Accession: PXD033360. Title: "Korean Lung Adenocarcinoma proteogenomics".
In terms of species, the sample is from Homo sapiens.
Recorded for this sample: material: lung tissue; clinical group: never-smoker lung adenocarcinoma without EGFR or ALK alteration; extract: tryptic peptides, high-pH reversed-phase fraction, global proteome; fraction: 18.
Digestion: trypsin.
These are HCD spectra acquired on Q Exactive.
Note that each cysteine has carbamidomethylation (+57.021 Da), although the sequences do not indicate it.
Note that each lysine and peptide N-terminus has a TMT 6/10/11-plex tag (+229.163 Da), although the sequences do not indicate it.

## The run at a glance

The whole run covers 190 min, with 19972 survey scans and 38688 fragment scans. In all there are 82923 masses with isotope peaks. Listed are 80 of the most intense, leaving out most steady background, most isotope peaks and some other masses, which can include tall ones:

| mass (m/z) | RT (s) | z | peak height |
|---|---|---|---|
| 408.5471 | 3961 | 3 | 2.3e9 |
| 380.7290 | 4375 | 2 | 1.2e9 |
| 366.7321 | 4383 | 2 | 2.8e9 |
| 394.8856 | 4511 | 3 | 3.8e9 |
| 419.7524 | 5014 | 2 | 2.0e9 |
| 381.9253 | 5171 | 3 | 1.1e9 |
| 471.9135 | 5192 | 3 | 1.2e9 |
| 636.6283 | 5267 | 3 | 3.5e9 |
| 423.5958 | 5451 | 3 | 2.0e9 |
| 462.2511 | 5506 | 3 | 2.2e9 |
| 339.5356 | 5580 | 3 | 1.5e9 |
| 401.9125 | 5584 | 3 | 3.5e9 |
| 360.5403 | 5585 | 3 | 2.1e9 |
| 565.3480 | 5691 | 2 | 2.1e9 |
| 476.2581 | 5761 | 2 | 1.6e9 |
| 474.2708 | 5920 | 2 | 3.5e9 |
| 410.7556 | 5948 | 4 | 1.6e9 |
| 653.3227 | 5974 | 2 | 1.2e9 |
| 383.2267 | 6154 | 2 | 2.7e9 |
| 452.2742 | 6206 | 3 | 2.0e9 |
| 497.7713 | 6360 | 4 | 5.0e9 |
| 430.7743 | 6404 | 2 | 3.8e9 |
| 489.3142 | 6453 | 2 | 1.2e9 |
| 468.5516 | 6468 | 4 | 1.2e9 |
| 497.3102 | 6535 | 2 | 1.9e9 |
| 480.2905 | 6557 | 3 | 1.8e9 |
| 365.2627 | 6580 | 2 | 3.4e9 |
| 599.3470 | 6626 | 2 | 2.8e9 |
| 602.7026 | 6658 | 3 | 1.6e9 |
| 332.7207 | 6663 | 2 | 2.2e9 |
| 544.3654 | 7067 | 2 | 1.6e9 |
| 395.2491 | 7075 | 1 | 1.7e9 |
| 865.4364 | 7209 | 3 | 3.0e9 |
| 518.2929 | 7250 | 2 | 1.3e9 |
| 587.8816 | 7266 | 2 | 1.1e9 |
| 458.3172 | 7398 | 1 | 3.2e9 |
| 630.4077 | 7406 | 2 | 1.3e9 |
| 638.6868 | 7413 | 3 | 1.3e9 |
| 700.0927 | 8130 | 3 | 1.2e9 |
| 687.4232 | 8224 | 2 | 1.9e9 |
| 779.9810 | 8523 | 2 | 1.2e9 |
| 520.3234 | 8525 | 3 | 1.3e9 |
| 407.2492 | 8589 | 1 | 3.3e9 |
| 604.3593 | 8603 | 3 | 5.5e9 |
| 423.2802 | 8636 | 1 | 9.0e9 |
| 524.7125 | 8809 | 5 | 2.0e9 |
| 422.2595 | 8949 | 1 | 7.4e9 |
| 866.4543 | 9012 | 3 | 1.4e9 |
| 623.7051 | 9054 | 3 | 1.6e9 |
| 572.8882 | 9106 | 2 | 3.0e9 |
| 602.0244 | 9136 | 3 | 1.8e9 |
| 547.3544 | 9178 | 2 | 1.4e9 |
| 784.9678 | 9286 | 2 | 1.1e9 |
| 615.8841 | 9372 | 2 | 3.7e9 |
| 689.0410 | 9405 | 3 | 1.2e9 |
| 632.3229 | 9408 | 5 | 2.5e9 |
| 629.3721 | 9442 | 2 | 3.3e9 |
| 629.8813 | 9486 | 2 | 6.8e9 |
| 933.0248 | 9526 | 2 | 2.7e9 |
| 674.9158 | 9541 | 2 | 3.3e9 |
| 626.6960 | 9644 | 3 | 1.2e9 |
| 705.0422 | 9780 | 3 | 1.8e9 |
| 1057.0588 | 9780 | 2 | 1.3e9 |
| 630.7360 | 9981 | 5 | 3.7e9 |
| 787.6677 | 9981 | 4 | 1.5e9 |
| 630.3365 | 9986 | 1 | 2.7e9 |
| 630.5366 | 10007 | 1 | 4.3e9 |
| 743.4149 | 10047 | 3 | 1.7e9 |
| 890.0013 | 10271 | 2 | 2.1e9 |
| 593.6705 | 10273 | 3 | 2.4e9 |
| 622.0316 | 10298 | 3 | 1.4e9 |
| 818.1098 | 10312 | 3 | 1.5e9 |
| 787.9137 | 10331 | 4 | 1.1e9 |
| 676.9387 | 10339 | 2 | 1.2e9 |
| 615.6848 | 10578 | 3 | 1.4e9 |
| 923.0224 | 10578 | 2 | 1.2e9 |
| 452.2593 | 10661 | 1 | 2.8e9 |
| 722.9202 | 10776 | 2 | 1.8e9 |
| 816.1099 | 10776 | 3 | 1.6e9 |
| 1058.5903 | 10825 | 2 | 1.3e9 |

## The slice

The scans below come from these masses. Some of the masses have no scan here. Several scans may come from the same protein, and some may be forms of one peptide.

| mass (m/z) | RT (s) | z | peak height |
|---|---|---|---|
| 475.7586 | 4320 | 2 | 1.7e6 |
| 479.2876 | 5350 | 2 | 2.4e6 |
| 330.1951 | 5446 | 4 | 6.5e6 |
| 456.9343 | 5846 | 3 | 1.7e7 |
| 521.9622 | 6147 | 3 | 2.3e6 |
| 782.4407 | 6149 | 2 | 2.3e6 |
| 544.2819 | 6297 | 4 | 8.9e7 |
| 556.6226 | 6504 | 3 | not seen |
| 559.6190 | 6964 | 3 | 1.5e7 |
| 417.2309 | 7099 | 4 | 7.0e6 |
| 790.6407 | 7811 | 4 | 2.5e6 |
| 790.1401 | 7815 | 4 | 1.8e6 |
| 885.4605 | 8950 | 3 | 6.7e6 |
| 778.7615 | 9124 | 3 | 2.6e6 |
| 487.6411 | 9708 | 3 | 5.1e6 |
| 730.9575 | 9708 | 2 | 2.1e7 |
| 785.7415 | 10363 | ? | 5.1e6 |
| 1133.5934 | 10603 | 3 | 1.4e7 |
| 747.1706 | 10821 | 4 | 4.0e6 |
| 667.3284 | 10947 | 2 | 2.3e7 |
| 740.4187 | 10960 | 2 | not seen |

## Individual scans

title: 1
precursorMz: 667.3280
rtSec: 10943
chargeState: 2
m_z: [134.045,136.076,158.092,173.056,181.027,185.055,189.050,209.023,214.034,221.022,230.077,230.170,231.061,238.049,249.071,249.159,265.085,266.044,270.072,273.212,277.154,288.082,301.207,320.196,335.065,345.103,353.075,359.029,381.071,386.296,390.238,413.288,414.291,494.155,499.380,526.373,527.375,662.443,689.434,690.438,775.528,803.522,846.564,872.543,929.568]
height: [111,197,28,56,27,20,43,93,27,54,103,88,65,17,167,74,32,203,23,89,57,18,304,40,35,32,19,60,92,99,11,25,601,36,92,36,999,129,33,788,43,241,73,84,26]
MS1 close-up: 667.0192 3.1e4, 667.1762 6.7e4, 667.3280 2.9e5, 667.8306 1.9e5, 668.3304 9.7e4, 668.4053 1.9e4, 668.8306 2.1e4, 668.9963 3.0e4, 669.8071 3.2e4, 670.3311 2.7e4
Proposed sequence: unassigned

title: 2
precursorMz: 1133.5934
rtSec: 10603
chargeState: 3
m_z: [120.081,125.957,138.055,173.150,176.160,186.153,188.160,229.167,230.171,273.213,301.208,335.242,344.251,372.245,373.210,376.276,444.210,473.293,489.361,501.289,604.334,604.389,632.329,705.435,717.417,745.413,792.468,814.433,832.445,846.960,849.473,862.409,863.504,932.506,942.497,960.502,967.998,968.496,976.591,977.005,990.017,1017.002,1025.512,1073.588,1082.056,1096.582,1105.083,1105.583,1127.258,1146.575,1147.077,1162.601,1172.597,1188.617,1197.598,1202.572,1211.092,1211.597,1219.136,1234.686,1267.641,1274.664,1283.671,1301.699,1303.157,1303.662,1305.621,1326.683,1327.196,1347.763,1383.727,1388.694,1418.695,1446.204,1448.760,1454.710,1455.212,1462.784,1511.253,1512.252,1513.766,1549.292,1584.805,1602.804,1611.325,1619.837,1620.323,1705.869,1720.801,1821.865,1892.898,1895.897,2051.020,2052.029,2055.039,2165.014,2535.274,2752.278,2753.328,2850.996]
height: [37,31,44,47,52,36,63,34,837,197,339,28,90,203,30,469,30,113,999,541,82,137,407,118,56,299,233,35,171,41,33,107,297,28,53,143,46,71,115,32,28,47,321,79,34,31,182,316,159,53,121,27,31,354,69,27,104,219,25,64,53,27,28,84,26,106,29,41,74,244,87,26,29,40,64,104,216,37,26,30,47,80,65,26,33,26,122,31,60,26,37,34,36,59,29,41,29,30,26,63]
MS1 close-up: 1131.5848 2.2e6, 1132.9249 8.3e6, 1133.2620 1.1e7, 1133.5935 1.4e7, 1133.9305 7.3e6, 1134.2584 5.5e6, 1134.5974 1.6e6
Proposed sequence: AAEMLSQLDLFSRNEDLEEIASTDLK isolated at M+2 [99%]
Peak identities: y1 = 376.28 | y2 = 489.36 | y3 = 604.39 | y4 = 705.44 | y5 = 792.47 | y6 = 863.50 | y7 = 976.59 | y9 = 1234.69 | y10 = 1347.76 | y11 = 1462.78 | y13 = 1705.87 | y17^2 = 1105.08 | y18^2 = 1162.60 | y19^2 = 1219.14 | y21^2 = 1326.68 | b1 = 301.21 | b2 = 372.25 | b3 = 501.29 | b4 = 632.33 | b5 = 745.41 | b6 = 832.45 | b7 = 960.50 | b8 = 1073.59 | b9 = 1188.62 | b10 = 1301.70 | b11 = 1448.76 | b15^2 = 968.00 | b16^2 = 1025.51 | b17^2 = 1082.06 | b18^2 = 1146.58 | b19^2 = 1211.09 | b20^2 = 1267.64 | b21^2 = 1303.16 | b24^2 = 1454.71 | b25^2 = 1511.25 | y20-NH3^2 = 1274.66 | b6-H2O = 814.43 | b7-H2O = 942.50 | b16-NH3^2 = 1017.00 | b19-NH3^2 = 1202.57 | b23-NH3^2 = 1388.69 | b24-NH3^2 = 1446.20 | a1 = 273.21 | a2 = 344.25 | a3 = 473.29 | a4 = 604.33 | a5 = 717.42 | a7 = 932.51 | precursor-NH3^3 = 1127.26 | IAST internal = 373.21 | SQLD internal = 444.21 | immonium F = 120.08 | intact tag = 230.17 | b15^2 M+1 = 968.50 | y17^2 M+1 = 1105.58 | b18^2 M+1 = 1147.08 | b19^2 M+1 = 1211.60 | b21^2 M+1 = 1303.66 | b24^2 M+1 = 1455.21

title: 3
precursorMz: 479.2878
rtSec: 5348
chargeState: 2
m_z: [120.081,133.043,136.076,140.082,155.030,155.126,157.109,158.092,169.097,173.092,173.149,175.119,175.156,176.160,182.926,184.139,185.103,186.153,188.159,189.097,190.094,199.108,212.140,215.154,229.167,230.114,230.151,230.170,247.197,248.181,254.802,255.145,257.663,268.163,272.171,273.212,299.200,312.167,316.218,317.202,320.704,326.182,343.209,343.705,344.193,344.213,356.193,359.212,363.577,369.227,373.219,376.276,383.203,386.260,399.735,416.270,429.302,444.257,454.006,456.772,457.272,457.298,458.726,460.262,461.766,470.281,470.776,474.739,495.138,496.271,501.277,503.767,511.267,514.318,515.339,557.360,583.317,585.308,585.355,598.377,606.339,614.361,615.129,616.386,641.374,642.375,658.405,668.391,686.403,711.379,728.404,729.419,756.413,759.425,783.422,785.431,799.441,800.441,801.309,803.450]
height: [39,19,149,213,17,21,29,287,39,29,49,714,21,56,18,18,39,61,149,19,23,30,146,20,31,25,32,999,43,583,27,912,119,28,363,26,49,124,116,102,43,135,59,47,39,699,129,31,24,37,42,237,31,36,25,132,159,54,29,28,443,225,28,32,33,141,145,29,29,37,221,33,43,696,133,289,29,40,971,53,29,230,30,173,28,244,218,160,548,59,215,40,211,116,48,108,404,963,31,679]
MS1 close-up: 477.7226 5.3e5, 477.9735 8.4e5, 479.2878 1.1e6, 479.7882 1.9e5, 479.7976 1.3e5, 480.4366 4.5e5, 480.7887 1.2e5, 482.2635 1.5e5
Proposed sequence: NLGATPR [99%]
Peak identities: y1 = 175.12 | y2 = 272.17 | y3 = 373.22 | y4 = 444.26 | y5 = 501.28 | y6 = 614.36 | b1 = 344.21 | b2 = 457.30 | b3 = 514.32 | b4 = 585.36 | b5 = 686.40 | y1-H2O = 157.11 | y1-NH3 = 158.09 | y2-NH3 = 255.15 | y3-NH3 = 356.19 | b5-H2O = 668.39 | a1 = 316.22 | a2 = 429.30 | a4 = 557.36 | a5 = 658.41 | precursor-H2O^2 = 470.28 | precursor-NH3^2 = 470.78 | AT internal = 173.09 | TP internal = 199.11 | GAT internal = 230.11 | intact tag = 230.17

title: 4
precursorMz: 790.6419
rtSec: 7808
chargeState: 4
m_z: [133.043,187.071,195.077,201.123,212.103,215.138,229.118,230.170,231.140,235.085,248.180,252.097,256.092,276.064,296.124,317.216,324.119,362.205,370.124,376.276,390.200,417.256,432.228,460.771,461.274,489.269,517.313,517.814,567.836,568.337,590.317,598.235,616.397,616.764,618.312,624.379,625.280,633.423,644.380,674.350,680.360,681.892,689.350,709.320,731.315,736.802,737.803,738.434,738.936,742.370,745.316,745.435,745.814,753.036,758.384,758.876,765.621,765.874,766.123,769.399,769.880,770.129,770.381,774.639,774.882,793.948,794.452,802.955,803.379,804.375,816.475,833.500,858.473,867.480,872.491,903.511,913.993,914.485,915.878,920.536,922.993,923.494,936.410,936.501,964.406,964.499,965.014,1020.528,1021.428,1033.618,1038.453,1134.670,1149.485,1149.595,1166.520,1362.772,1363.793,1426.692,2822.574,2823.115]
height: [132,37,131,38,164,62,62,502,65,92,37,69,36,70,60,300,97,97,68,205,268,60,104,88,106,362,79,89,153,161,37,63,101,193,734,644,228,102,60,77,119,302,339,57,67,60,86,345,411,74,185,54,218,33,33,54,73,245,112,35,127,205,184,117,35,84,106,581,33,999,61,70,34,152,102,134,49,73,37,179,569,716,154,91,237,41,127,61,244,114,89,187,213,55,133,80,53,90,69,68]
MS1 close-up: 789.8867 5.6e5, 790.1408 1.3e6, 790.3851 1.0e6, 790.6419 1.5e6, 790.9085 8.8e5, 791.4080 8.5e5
Proposed sequence: CVEADCGQM(+15.99)QEELDLTISAETRK isolated at M+2 [90%]
Peak identities: y1 = 376.28 | y3 = 633.42 | y3^2 = 317.22 | y5 = 833.50 | y5^2 = 417.26 | y6 = 920.54 | y6^2 = 460.77 | y7 = 1033.62 | y7^2 = 517.31 | y8 = 1134.67 | y8^2 = 567.84 | y9^2 = 624.38 | y10 = 1362.77 | y10^2 = 681.89 | y11^2 = 738.43 | y12^2 = 802.96 | y13^2 = 867.48 | b1 = 390.20 | b2 = 489.27 | b3 = 618.31 | b4 = 689.35 | b5 = 804.38 | b6 = 964.41 | b7 = 1021.43 | b8 = 1149.49 | y3-NH3 = 616.40 | y4-NH3 = 745.44 | y5-NH3 = 816.48 | y6-NH3 = 903.51 | y12-H2O^2 = 793.95 | y13-H2O^2 = 858.47 | y14-NH3^2 = 922.99 | a1 = 362.21 | a2 = 461.27 | a3 = 590.32 | a6 = 936.41 | AD internal = 187.07 | IS internal = 201.12 | LT internal = 215.14 | VE internal = 229.12 | DC internal = 276.06 | immonium C(cam) = 133.04 | intact tag = 230.17 | y7^2 M+1 = 517.81 | y8^2 M+1 = 568.34 | y11^2 M+1 = 738.94 | y12-H2O^2 M+1 = 794.45 | y14-NH3^2 M+1 = 923.49

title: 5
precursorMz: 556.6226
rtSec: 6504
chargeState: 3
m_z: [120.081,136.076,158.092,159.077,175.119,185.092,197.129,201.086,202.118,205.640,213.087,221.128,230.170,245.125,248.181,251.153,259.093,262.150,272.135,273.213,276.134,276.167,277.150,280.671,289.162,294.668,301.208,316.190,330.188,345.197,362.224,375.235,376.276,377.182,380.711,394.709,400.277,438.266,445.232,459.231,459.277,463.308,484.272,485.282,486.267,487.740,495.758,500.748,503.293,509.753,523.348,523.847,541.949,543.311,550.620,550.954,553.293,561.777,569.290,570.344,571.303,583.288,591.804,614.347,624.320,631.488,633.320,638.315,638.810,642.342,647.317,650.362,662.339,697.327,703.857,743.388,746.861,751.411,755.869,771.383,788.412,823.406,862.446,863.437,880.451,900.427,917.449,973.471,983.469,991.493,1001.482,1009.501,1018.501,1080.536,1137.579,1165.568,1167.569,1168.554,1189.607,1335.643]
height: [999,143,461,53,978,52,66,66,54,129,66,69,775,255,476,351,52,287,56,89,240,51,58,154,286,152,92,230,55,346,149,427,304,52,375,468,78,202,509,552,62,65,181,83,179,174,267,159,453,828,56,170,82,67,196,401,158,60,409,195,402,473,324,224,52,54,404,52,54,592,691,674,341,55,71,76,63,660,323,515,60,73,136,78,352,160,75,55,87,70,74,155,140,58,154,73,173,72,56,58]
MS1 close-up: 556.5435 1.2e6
Proposed sequence: DRSAEETFQLSR [99%]
Peak identities: y1 = 175.12 | y2 = 262.15 | y3 = 375.24 | y4 = 503.29 | y5 = 650.36 | y6 = 751.41 | y7 = 880.45 | y8 = 1009.50 | y9 = 1080.54 | y10 = 1167.57 | y11^2 = 662.34 | b1 = 345.20 | b2^2 = 251.15 | b3^2 = 294.67 | b4^2 = 330.19 | b5 = 788.41 | b5^2 = 394.71 | b6 = 917.45 | b6^2 = 459.23 | b7 = 1018.50 | b7^2 = 509.75 | b8 = 1165.57 | b8^2 = 583.29 | b9^2 = 647.32 | b10^2 = 703.86 | y1-NH3 = 158.09 | y2-NH3 = 245.13 | y4-H2O = 485.28 | y4-NH3 = 486.27 | y7-H2O = 862.45 | y8-H2O = 991.49 | b2-NH3 = 484.27 | b3-NH3 = 571.30 | b4-NH3 = 642.34 | b5-NH3 = 771.38 | b6-NH3 = 900.43 | b7-NH3 = 1001.48 | b7-H2O^2 = 500.75 | b9-H2O^2 = 638.32 | b9-NH3^2 = 638.81 | a8 = 1137.58 | precursor-H2O^3 = 550.62 | SA internal = 159.08 | AE internal = 201.09 | EE internal = 259.09 | FQ internal = 276.13 | TFQ internal = 377.18 | immonium F = 120.08 | intact tag = 230.17

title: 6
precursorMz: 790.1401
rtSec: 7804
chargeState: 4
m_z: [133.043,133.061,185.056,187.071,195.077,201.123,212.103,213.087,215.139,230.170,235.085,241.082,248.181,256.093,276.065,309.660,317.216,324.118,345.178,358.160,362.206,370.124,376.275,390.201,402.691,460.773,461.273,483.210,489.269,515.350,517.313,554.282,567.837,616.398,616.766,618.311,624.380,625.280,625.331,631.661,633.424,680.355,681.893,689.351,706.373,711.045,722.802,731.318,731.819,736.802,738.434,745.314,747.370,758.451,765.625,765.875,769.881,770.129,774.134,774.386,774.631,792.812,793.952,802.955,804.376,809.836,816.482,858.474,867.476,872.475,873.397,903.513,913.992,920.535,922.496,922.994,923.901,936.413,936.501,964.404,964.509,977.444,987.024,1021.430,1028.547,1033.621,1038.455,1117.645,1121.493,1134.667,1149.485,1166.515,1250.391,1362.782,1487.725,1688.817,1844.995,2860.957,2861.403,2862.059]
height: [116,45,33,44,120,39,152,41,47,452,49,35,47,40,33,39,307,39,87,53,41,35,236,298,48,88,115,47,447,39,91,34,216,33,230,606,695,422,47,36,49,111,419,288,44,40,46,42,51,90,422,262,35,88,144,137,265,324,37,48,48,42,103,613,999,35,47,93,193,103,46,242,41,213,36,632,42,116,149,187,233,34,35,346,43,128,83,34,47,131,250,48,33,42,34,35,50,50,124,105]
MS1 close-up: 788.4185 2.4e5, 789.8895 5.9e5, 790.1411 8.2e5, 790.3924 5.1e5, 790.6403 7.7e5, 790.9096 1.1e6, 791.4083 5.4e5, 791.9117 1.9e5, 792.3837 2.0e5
Proposed sequence: CVEADCGQM(+15.99)QEELDLTISAETRK [90%]
Peak identities: y1 = 376.28 | y3 = 633.42 | y3^2 = 317.22 | y6 = 920.54 | y6^2 = 460.77 | y7 = 1033.62 | y7^2 = 517.31 | y8 = 1134.67 | y8^2 = 567.84 | y9^2 = 624.38 | y10 = 1362.78 | y10^2 = 681.89 | y11^2 = 738.43 | y12^2 = 802.96 | y13^2 = 867.48 | b1 = 390.20 | b2 = 489.27 | b3 = 618.31 | b4 = 689.35 | b5 = 804.38 | b6 = 964.40 | b7 = 1021.43 | b8 = 1149.49 | y2-NH3 = 515.35 | y3-NH3 = 616.40 | y5-NH3 = 816.48 | y6-NH3 = 903.51 | y8-NH3 = 1117.65 | y12-H2O^2 = 793.95 | y13-H2O^2 = 858.47 | y14-NH3 = 1845.00 | y14-H2O^2 = 922.50 | y14-NH3^2 = 922.99 | a1 = 362.21 | a2 = 461.27 | a6 = 936.41 | a8 = 1121.49 | precursor-CH4SO^4 = 774.13 | AD internal = 187.07 | IS internal = 201.12 | LT internal = 215.14 | DC internal = 276.07 | ELD internal = 358.16 | immonium C(cam) = 133.04 | intact tag = 230.17 | precursor-CH4SO^4 M+1 = 774.39 | precursor-CH4SO^4 M+2 = 774.63

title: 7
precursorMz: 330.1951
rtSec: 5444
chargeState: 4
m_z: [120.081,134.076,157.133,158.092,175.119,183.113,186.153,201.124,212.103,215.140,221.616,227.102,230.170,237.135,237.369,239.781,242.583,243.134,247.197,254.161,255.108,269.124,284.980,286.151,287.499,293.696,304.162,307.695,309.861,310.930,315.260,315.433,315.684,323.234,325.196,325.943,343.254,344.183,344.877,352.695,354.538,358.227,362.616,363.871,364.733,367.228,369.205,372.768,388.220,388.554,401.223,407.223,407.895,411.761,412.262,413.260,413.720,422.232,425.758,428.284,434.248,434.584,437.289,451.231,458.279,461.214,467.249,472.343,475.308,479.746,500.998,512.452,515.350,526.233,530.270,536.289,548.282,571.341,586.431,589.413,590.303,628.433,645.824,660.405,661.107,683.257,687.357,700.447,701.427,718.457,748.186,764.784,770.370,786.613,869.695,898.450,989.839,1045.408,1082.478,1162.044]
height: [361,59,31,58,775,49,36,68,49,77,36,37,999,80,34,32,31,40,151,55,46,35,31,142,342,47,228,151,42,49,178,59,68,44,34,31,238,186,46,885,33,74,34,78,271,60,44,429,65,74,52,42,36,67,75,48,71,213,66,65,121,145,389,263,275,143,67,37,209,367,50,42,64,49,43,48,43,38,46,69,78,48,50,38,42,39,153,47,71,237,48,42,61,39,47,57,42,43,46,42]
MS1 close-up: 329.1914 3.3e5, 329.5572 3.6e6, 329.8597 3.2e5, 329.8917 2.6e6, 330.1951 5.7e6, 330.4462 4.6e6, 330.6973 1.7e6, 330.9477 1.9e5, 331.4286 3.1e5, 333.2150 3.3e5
Proposed sequence: LDRPRFER [90%]
Peak identities: y1 = 175.12 | y2 = 304.16 | y3 = 451.23 | y5^2 = 352.70 | y6^3 = 287.50 | b1 = 343.25 | b2 = 458.28 | b3^2 = 307.70 | y1-NH3 = 158.09 | y2-H2O = 286.15 | y4-NH3 = 590.30 | y5-NH3 = 687.36 | y5-NH3^2 = 344.18 | y6-NH3^2 = 422.23 | y7-NH3^2 = 479.75 | b5-NH3^2 = 425.76 | a1 = 315.26 | RP internal = 254.16 | PRFE internal = 530.27 | immonium F = 120.08 | intact tag = 230.17

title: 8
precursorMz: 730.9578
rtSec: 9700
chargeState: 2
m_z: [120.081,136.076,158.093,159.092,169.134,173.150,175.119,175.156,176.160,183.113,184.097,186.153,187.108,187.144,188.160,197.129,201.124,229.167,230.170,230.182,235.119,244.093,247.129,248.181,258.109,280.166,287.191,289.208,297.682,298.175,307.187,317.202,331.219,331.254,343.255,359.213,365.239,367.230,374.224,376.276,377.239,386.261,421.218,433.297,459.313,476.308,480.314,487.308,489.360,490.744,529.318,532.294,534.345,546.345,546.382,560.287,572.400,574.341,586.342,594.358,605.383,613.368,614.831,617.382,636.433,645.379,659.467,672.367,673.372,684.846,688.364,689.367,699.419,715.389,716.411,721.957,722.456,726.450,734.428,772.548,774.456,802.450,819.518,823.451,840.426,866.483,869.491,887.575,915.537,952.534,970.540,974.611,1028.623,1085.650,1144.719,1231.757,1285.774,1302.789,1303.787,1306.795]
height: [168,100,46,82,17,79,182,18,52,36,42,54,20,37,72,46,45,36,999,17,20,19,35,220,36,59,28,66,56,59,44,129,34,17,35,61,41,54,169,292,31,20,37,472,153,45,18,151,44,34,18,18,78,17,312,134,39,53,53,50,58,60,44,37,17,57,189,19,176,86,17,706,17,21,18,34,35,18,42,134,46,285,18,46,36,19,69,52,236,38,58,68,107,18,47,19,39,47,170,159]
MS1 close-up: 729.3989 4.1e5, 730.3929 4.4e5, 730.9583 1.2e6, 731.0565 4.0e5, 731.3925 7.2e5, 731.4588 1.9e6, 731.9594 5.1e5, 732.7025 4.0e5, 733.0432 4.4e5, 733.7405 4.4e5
Proposed sequence: SGLSDIILGK [99%]
Peak identities: y1 = 376.28 | y2 = 433.30 | y3 = 546.38 | y4 = 659.47 | y5 = 772.55 | y6 = 887.58 | y7 = 974.61 | y9 = 1144.72 | b1 = 317.20 | b2 = 374.22 | b3 = 487.31 | b4 = 574.34 | b5 = 689.37 | b6 = 802.45 | b7 = 915.54 | b8 = 1028.62 | b9 = 1085.65 | a1 = 289.21 | a3 = 459.31 | a4 = 546.35 | a6 = 774.46 | precursor-H2O^2 = 721.96 | LS-H2O internal = 183.11 | LS internal = 201.12 | intact tag = 230.17 | precursor-H2O^2 M+1 = 722.46
Probably co-isolated: EGGSIPVTLTFQEATGK, 3+, precursor 731.74. Ions: y3 = 534.35 | b4 = 560.29 | y4 = 605.38 | b5 = 673.37 | y5 = 734.43 | b7 = 869.49 | b8 = 970.54

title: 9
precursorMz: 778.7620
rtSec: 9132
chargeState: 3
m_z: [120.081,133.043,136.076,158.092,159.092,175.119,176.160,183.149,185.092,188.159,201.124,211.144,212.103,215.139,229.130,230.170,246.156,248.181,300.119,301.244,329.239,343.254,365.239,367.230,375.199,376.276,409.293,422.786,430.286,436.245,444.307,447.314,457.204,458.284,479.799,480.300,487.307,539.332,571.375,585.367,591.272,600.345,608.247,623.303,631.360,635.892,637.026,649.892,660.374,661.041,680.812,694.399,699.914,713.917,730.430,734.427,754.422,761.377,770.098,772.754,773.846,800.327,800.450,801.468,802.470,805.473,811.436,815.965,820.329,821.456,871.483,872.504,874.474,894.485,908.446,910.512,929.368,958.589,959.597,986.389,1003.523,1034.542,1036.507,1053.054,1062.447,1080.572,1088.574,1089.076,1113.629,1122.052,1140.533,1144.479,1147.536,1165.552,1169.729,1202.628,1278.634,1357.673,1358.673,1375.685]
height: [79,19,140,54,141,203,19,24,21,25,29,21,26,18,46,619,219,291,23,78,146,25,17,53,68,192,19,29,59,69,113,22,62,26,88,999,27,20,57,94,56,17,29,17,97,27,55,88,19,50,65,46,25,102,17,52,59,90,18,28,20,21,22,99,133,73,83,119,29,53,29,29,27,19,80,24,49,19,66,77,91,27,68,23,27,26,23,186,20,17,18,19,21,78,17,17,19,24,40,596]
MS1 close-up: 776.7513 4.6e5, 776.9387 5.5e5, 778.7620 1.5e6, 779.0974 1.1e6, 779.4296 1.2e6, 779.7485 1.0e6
Proposed sequence: VTGKDPLEQFGISEEAR [99%]
Peak identities: y1 = 175.12 | y2 = 246.16 | y3 = 375.20 | y5 = 591.27 | y7 = 761.38 | y8 = 908.45 | y9 = 1036.51 | y10 = 1165.55 | y11 = 1278.63 | y12 = 1375.69 | y16^2 = 1003.52 | b1 = 329.24 | b2 = 430.29 | b3 = 487.31 | b4^2 = 422.79 | b5 = 959.60 | b5^2 = 480.30 | b7 = 1169.73 | b7^2 = 585.37 | b8^2 = 649.89 | b9^2 = 713.92 | b11^2 = 815.97 | b12^2 = 872.50 | y1-NH3 = 158.09 | y2-NH3 = 229.13 | y10-H2O = 1147.54 | y12-H2O = 1357.67 | a1 = 301.24 | precursor-H2O^3 = 772.75 | PL-CO internal = 183.15 | IS internal = 201.12 | PL internal = 211.14 | TGKD internal = 631.36 | immonium F = 120.08 | intact tag = 230.17

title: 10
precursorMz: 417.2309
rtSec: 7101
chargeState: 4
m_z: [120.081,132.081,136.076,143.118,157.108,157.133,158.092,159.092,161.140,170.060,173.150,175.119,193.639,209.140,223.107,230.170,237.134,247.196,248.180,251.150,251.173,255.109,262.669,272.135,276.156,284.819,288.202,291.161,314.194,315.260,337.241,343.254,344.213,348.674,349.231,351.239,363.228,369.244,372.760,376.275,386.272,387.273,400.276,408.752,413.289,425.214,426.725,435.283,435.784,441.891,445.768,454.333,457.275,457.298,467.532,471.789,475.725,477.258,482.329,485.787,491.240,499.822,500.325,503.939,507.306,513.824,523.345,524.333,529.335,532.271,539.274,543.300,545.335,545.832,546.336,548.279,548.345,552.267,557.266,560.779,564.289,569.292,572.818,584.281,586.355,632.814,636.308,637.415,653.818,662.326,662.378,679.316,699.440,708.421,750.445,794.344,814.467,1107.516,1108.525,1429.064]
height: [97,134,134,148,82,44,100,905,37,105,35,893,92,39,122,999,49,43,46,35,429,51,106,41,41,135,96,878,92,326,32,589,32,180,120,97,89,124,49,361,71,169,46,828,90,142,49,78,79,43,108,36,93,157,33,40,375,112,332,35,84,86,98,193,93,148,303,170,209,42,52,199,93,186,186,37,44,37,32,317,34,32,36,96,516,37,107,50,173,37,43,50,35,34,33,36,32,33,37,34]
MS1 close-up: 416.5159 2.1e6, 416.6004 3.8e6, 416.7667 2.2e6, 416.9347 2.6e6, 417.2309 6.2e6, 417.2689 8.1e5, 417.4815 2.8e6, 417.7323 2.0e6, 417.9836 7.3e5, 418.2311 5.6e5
Proposed sequence: LWGIDRDSYRR [99%]
Peak identities: y1 = 175.12 | y4^2 = 291.16 | y5^2 = 348.67 | y6^2 = 426.73 | y6^3 = 284.82 | y9^2 = 569.29 | y10^2 = 662.33 | y10^3 = 441.89 | b1 = 343.25 | b2 = 529.34 | b3 = 586.36 | b4 = 699.44 | b5 = 814.47 | b6^2 = 485.79 | b7^2 = 543.30 | y1-H2O = 157.11 | y1-NH3 = 158.09 | y2-NH3 = 314.19 | y3-NH3 = 477.26 | y4-NH3 = 564.29 | y5-NH3 = 679.32 | y7-NH3^2 = 475.73 | y8-NH3^2 = 532.27 | y9-NH3^2 = 560.78 | y10-NH3^2 = 653.82 | a1 = 315.26 | DR internal = 272.14 | immonium Y = 136.08 | immonium W = 159.09 | intact tag = 230.17

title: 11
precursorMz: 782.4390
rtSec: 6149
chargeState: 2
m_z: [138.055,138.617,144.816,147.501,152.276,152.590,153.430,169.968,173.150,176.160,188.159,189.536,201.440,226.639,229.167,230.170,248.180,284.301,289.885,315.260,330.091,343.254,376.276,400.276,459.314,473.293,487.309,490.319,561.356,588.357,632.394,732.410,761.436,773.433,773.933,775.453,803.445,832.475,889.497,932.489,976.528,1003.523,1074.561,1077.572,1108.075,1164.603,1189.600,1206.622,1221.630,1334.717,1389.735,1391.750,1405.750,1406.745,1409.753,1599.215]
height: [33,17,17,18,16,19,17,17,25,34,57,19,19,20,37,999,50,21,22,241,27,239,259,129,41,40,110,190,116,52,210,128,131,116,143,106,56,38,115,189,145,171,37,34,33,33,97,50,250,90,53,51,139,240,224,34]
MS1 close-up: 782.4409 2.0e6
Proposed sequence: IGSTSGAEAANK [99%]
Peak identities: y1 = 376.28 | y2 = 490.32 | y3 = 561.36 | y4 = 632.39 | y5 = 761.44 | y6 = 832.48 | y7 = 889.50 | y8 = 976.53 | y9 = 1077.57 | y10 = 1164.60 | y11 = 1221.63 | b1 = 343.25 | b2 = 400.28 | b3 = 487.31 | b4 = 588.36 | b6 = 732.41 | b7 = 803.45 | b8 = 932.49 | b9 = 1003.52 | b10 = 1074.56 | y2-NH3 = 473.29 | a1 = 315.26 | a3 = 459.31 | a7 = 775.45 | precursor-H2O^2 = 773.43 | precursor-NH3^2 = 773.93 | intact tag = 230.17

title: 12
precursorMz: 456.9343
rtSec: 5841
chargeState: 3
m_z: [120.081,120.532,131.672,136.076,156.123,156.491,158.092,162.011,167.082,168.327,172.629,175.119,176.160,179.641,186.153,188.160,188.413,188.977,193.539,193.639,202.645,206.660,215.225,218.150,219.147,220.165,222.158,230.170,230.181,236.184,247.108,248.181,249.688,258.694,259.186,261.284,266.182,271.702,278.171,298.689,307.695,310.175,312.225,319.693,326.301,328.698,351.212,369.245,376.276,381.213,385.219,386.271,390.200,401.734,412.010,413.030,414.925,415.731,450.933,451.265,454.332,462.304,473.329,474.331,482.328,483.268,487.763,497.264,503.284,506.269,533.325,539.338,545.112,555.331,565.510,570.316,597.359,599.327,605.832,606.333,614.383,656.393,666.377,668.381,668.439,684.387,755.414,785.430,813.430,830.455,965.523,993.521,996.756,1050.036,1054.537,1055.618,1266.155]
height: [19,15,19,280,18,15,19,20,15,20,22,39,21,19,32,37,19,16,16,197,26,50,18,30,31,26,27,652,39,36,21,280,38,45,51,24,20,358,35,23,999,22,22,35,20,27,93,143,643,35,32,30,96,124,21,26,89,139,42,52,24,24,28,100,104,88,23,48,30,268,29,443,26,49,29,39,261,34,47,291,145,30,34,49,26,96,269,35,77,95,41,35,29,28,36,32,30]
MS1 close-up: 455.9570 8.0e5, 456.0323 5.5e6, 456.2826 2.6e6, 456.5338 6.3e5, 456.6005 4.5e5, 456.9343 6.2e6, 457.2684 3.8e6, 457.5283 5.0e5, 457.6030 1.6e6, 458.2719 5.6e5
Proposed sequence: RLDSEYK [98%]
Peak identities: y1 = 376.28 | y2 = 539.34 | y3 = 668.38 | y4 = 755.41 | b1 = 386.27 | b1^2 = 193.64 | b3 = 614.38 | b3^2 = 307.70 | b4^2 = 351.21 | b5 = 830.46 | b5^2 = 415.73 | b6 = 993.52 | b6^2 = 497.26 | b2-NH3 = 482.33 | b3-NH3 = 597.36 | b3-H2O^2 = 298.69 | b4-NH3 = 684.39 | b5-NH3 = 813.43 | a6 = 965.52 | precursor-H2O^3 = 450.93 | immonium Y = 136.08 | intact tag = 230.17 | precursor-H2O^3 M+1 = 451.27

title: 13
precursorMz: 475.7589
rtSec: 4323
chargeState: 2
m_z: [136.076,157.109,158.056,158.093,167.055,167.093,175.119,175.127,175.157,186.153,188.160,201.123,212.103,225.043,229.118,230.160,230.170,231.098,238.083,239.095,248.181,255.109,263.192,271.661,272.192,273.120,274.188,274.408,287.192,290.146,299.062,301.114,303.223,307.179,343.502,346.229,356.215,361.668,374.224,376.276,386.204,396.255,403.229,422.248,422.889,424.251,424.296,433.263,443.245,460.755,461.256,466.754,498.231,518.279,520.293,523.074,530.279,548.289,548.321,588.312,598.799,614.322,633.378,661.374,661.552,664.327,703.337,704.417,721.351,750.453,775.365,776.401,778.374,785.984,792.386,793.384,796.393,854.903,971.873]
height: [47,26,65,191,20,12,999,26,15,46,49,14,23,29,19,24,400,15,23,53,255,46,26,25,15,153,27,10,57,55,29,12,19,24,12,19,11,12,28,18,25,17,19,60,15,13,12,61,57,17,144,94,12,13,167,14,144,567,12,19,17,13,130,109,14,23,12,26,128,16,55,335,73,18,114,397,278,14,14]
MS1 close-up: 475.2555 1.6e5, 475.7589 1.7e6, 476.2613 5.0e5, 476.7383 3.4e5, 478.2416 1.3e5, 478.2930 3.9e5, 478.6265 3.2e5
Proposed sequence: GSSSLDR [99%]
Peak identities: y1 = 175.12 | y2 = 290.15 | y3 = 403.23 | y6 = 664.33 | b1 = 287.19 | b2 = 374.22 | b3 = 461.26 | b4 = 548.29 | b5 = 661.37 | b6 = 776.40 | y1-H2O = 157.11 | y1-NH3 = 158.09 | y2-NH3 = 273.12 | y3-NH3 = 386.20 | b2-H2O = 356.22 | b3-H2O = 443.25 | b4-H2O = 530.28 | a2 = 346.23 | a3 = 433.26 | a4 = 520.29 | a5 = 633.38 | precursor-H2O^2 = 466.75 | SL internal = 201.12 | LD internal = 229.12 | intact tag = 230.17

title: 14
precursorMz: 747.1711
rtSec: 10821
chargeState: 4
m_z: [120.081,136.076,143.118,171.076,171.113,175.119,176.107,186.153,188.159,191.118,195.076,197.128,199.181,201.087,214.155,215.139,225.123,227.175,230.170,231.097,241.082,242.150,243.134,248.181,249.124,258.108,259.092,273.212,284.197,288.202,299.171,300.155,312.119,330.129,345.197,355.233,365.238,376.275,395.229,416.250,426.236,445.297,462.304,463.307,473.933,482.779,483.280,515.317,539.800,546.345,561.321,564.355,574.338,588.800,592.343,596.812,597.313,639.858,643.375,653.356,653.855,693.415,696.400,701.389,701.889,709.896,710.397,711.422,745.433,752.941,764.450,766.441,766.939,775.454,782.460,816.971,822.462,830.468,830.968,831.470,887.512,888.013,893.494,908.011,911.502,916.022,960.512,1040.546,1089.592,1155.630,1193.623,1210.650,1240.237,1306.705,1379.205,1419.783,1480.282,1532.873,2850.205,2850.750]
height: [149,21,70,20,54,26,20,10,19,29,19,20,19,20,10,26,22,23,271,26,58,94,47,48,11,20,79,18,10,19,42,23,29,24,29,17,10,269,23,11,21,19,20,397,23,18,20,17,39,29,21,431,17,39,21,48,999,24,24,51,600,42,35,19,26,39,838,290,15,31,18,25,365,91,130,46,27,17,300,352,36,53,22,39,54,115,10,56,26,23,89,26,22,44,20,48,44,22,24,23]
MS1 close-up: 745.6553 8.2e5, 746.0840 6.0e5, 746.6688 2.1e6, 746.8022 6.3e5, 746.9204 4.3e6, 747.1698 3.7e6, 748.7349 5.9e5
Proposed sequence: no peptide assigned

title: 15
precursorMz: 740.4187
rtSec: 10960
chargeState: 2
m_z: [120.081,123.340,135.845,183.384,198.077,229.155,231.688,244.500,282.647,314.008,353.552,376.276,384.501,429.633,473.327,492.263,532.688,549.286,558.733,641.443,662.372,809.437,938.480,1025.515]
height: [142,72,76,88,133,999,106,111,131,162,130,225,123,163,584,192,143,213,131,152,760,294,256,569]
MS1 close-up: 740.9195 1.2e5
Proposed sequence: FDGIFESLLPI [99%]
Peak identities: y2 = 229.16 | b2 = 492.26 | b3 = 549.29 | b4 = 662.37 | b5 = 809.44 | b6 = 938.48 | b7 = 1025.52 | immonium F = 120.08

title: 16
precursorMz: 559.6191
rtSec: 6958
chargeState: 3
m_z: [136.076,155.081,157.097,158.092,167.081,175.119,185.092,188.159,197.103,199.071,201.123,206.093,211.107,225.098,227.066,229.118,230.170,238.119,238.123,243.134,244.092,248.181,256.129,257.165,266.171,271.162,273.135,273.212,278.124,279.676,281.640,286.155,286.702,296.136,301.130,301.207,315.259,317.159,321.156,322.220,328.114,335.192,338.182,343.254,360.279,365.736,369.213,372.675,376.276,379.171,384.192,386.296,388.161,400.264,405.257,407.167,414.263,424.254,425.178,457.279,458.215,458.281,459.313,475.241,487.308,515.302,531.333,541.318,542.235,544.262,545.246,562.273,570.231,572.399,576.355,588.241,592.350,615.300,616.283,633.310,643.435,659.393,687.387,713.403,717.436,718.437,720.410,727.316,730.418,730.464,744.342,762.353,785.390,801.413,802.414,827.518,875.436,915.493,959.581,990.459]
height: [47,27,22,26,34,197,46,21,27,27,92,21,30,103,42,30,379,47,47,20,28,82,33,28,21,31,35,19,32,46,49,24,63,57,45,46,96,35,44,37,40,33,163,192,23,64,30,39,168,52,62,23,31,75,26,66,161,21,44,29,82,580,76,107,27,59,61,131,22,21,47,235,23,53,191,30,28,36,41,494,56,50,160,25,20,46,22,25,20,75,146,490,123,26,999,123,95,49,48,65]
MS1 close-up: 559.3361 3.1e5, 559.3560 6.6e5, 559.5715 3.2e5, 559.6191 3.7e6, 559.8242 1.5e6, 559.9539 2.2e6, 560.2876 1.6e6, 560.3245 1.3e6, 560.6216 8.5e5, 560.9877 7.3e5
Proposed sequence: IDTQDIEASHYR [99%]
Peak identities: y1 = 175.12 | y2 = 338.18 | y3 = 475.24 | y3^2 = 238.12 | y4 = 562.27 | y4^2 = 281.64 | y5 = 633.31 | y5^2 = 317.16 | y6 = 762.35 | y7 = 875.44 | y8 = 990.46 | b1 = 343.25 | b2 = 458.28 | b4 = 687.39 | b5 = 802.41 | b6 = 915.49 | y1-NH3 = 158.09 | y2-NH3 = 321.16 | y3-NH3 = 458.22 | y4-H2O = 544.26 | y4-NH3 = 545.25 | y5-H2O = 615.30 | y5-NH3 = 616.28 | y6-H2O = 744.34 | y6-H2O^2 = 372.68 | b3-H2O = 541.32 | b5-NH3 = 785.39 | a1 = 315.26 | a3 = 531.33 | a4 = 659.39 | SH-CO internal = 197.10 | DI-CO internal = 201.12 | SH internal = 225.10 | DI internal = 229.12 | IE internal = 243.13 | QD internal = 244.09 | HY-CO internal = 273.14 | ASH-H2O internal = 278.12 | ASH internal = 296.14 | HY internal = 301.13 | SHY internal = 388.16 | EASH internal = 425.18 | immonium Y = 136.08 | intact tag = 230.17

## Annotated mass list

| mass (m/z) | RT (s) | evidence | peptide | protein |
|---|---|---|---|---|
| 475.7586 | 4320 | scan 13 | GSSSLDR | BIRC6 |
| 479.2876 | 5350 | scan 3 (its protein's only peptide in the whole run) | NLGATPR | MAN2A2 (rests on one peptide) |
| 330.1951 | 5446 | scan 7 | LDRPRFER | PRKAR1A (or a close relative) |
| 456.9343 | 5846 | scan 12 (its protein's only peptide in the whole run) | RLDSEYK | TMEM19 (rests on one peptide) |
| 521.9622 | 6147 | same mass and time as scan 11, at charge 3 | IGSTSGAEAANK | BIRC6 |
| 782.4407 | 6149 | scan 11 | IGSTSGAEAANK | BIRC6 |
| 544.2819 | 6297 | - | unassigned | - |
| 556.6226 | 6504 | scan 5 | DRSAEETFQLSR | STXBP3 |
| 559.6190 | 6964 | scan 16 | IDTQDIEASHYR | C5 |
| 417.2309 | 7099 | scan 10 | LWGIDRDSYRR | PRKAR1A (or a close relative) |
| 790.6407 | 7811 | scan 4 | CVEADCGQM(+15.99)QEELDLTISAETRK isolated at M+2 | C5 |
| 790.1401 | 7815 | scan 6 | CVEADCGQM(+15.99)QEELDLTISAETRK | C5 |
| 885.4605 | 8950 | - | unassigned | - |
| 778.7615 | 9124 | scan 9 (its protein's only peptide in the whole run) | VTGKDPLEQFGISEEAR | PLEKHJ1 (rests on one peptide) |
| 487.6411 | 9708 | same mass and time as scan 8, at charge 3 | SGLSDIILGK | EPS15L1 |
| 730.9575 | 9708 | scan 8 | SGLSDIILGK | EPS15L1 |
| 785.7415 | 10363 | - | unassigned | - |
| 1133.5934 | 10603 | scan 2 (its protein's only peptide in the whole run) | AAEMLSQLDLFSRNEDLEEIASTDLK isolated at M+2 | IGBP1 (rests on one peptide) |
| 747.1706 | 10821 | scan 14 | unassigned | - |
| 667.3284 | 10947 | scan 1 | unassigned | - |
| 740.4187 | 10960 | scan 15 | FDGIFESLLPI | EPS15L1 |

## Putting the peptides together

- Scans 4, 6 and 16: 2 peptides of Complement C5 (C5, P01031). These scans cover residues 1381-1392 and 1527-1549 of its 1676 residues.
- Scans 7 and 10: 2 peptides of cAMP-dependent protein kinase type I-alpha regulatory subunit (PRKAR1A, P10644). These scans cover residues 223-233 and 350-357 of its 381 residues. Each could also come from a close relative.
- Scans 8 and 15: 2 peptides of Epidermal growth factor receptor substrate 15-like 1 (EPS15L1, Q9UBC2). These scans cover residues 46-55 and 131-141 of its 864 residues.
- Scans 11 and 13: 2 peptides of Dual E2 ubiquitin-conjugating enzyme/E3 ubiquitin-protein ligase BIRC6 (BIRC6, Q9NR09). These scans cover residues 2219-2225 and 3947-3958 of its 4857 residues.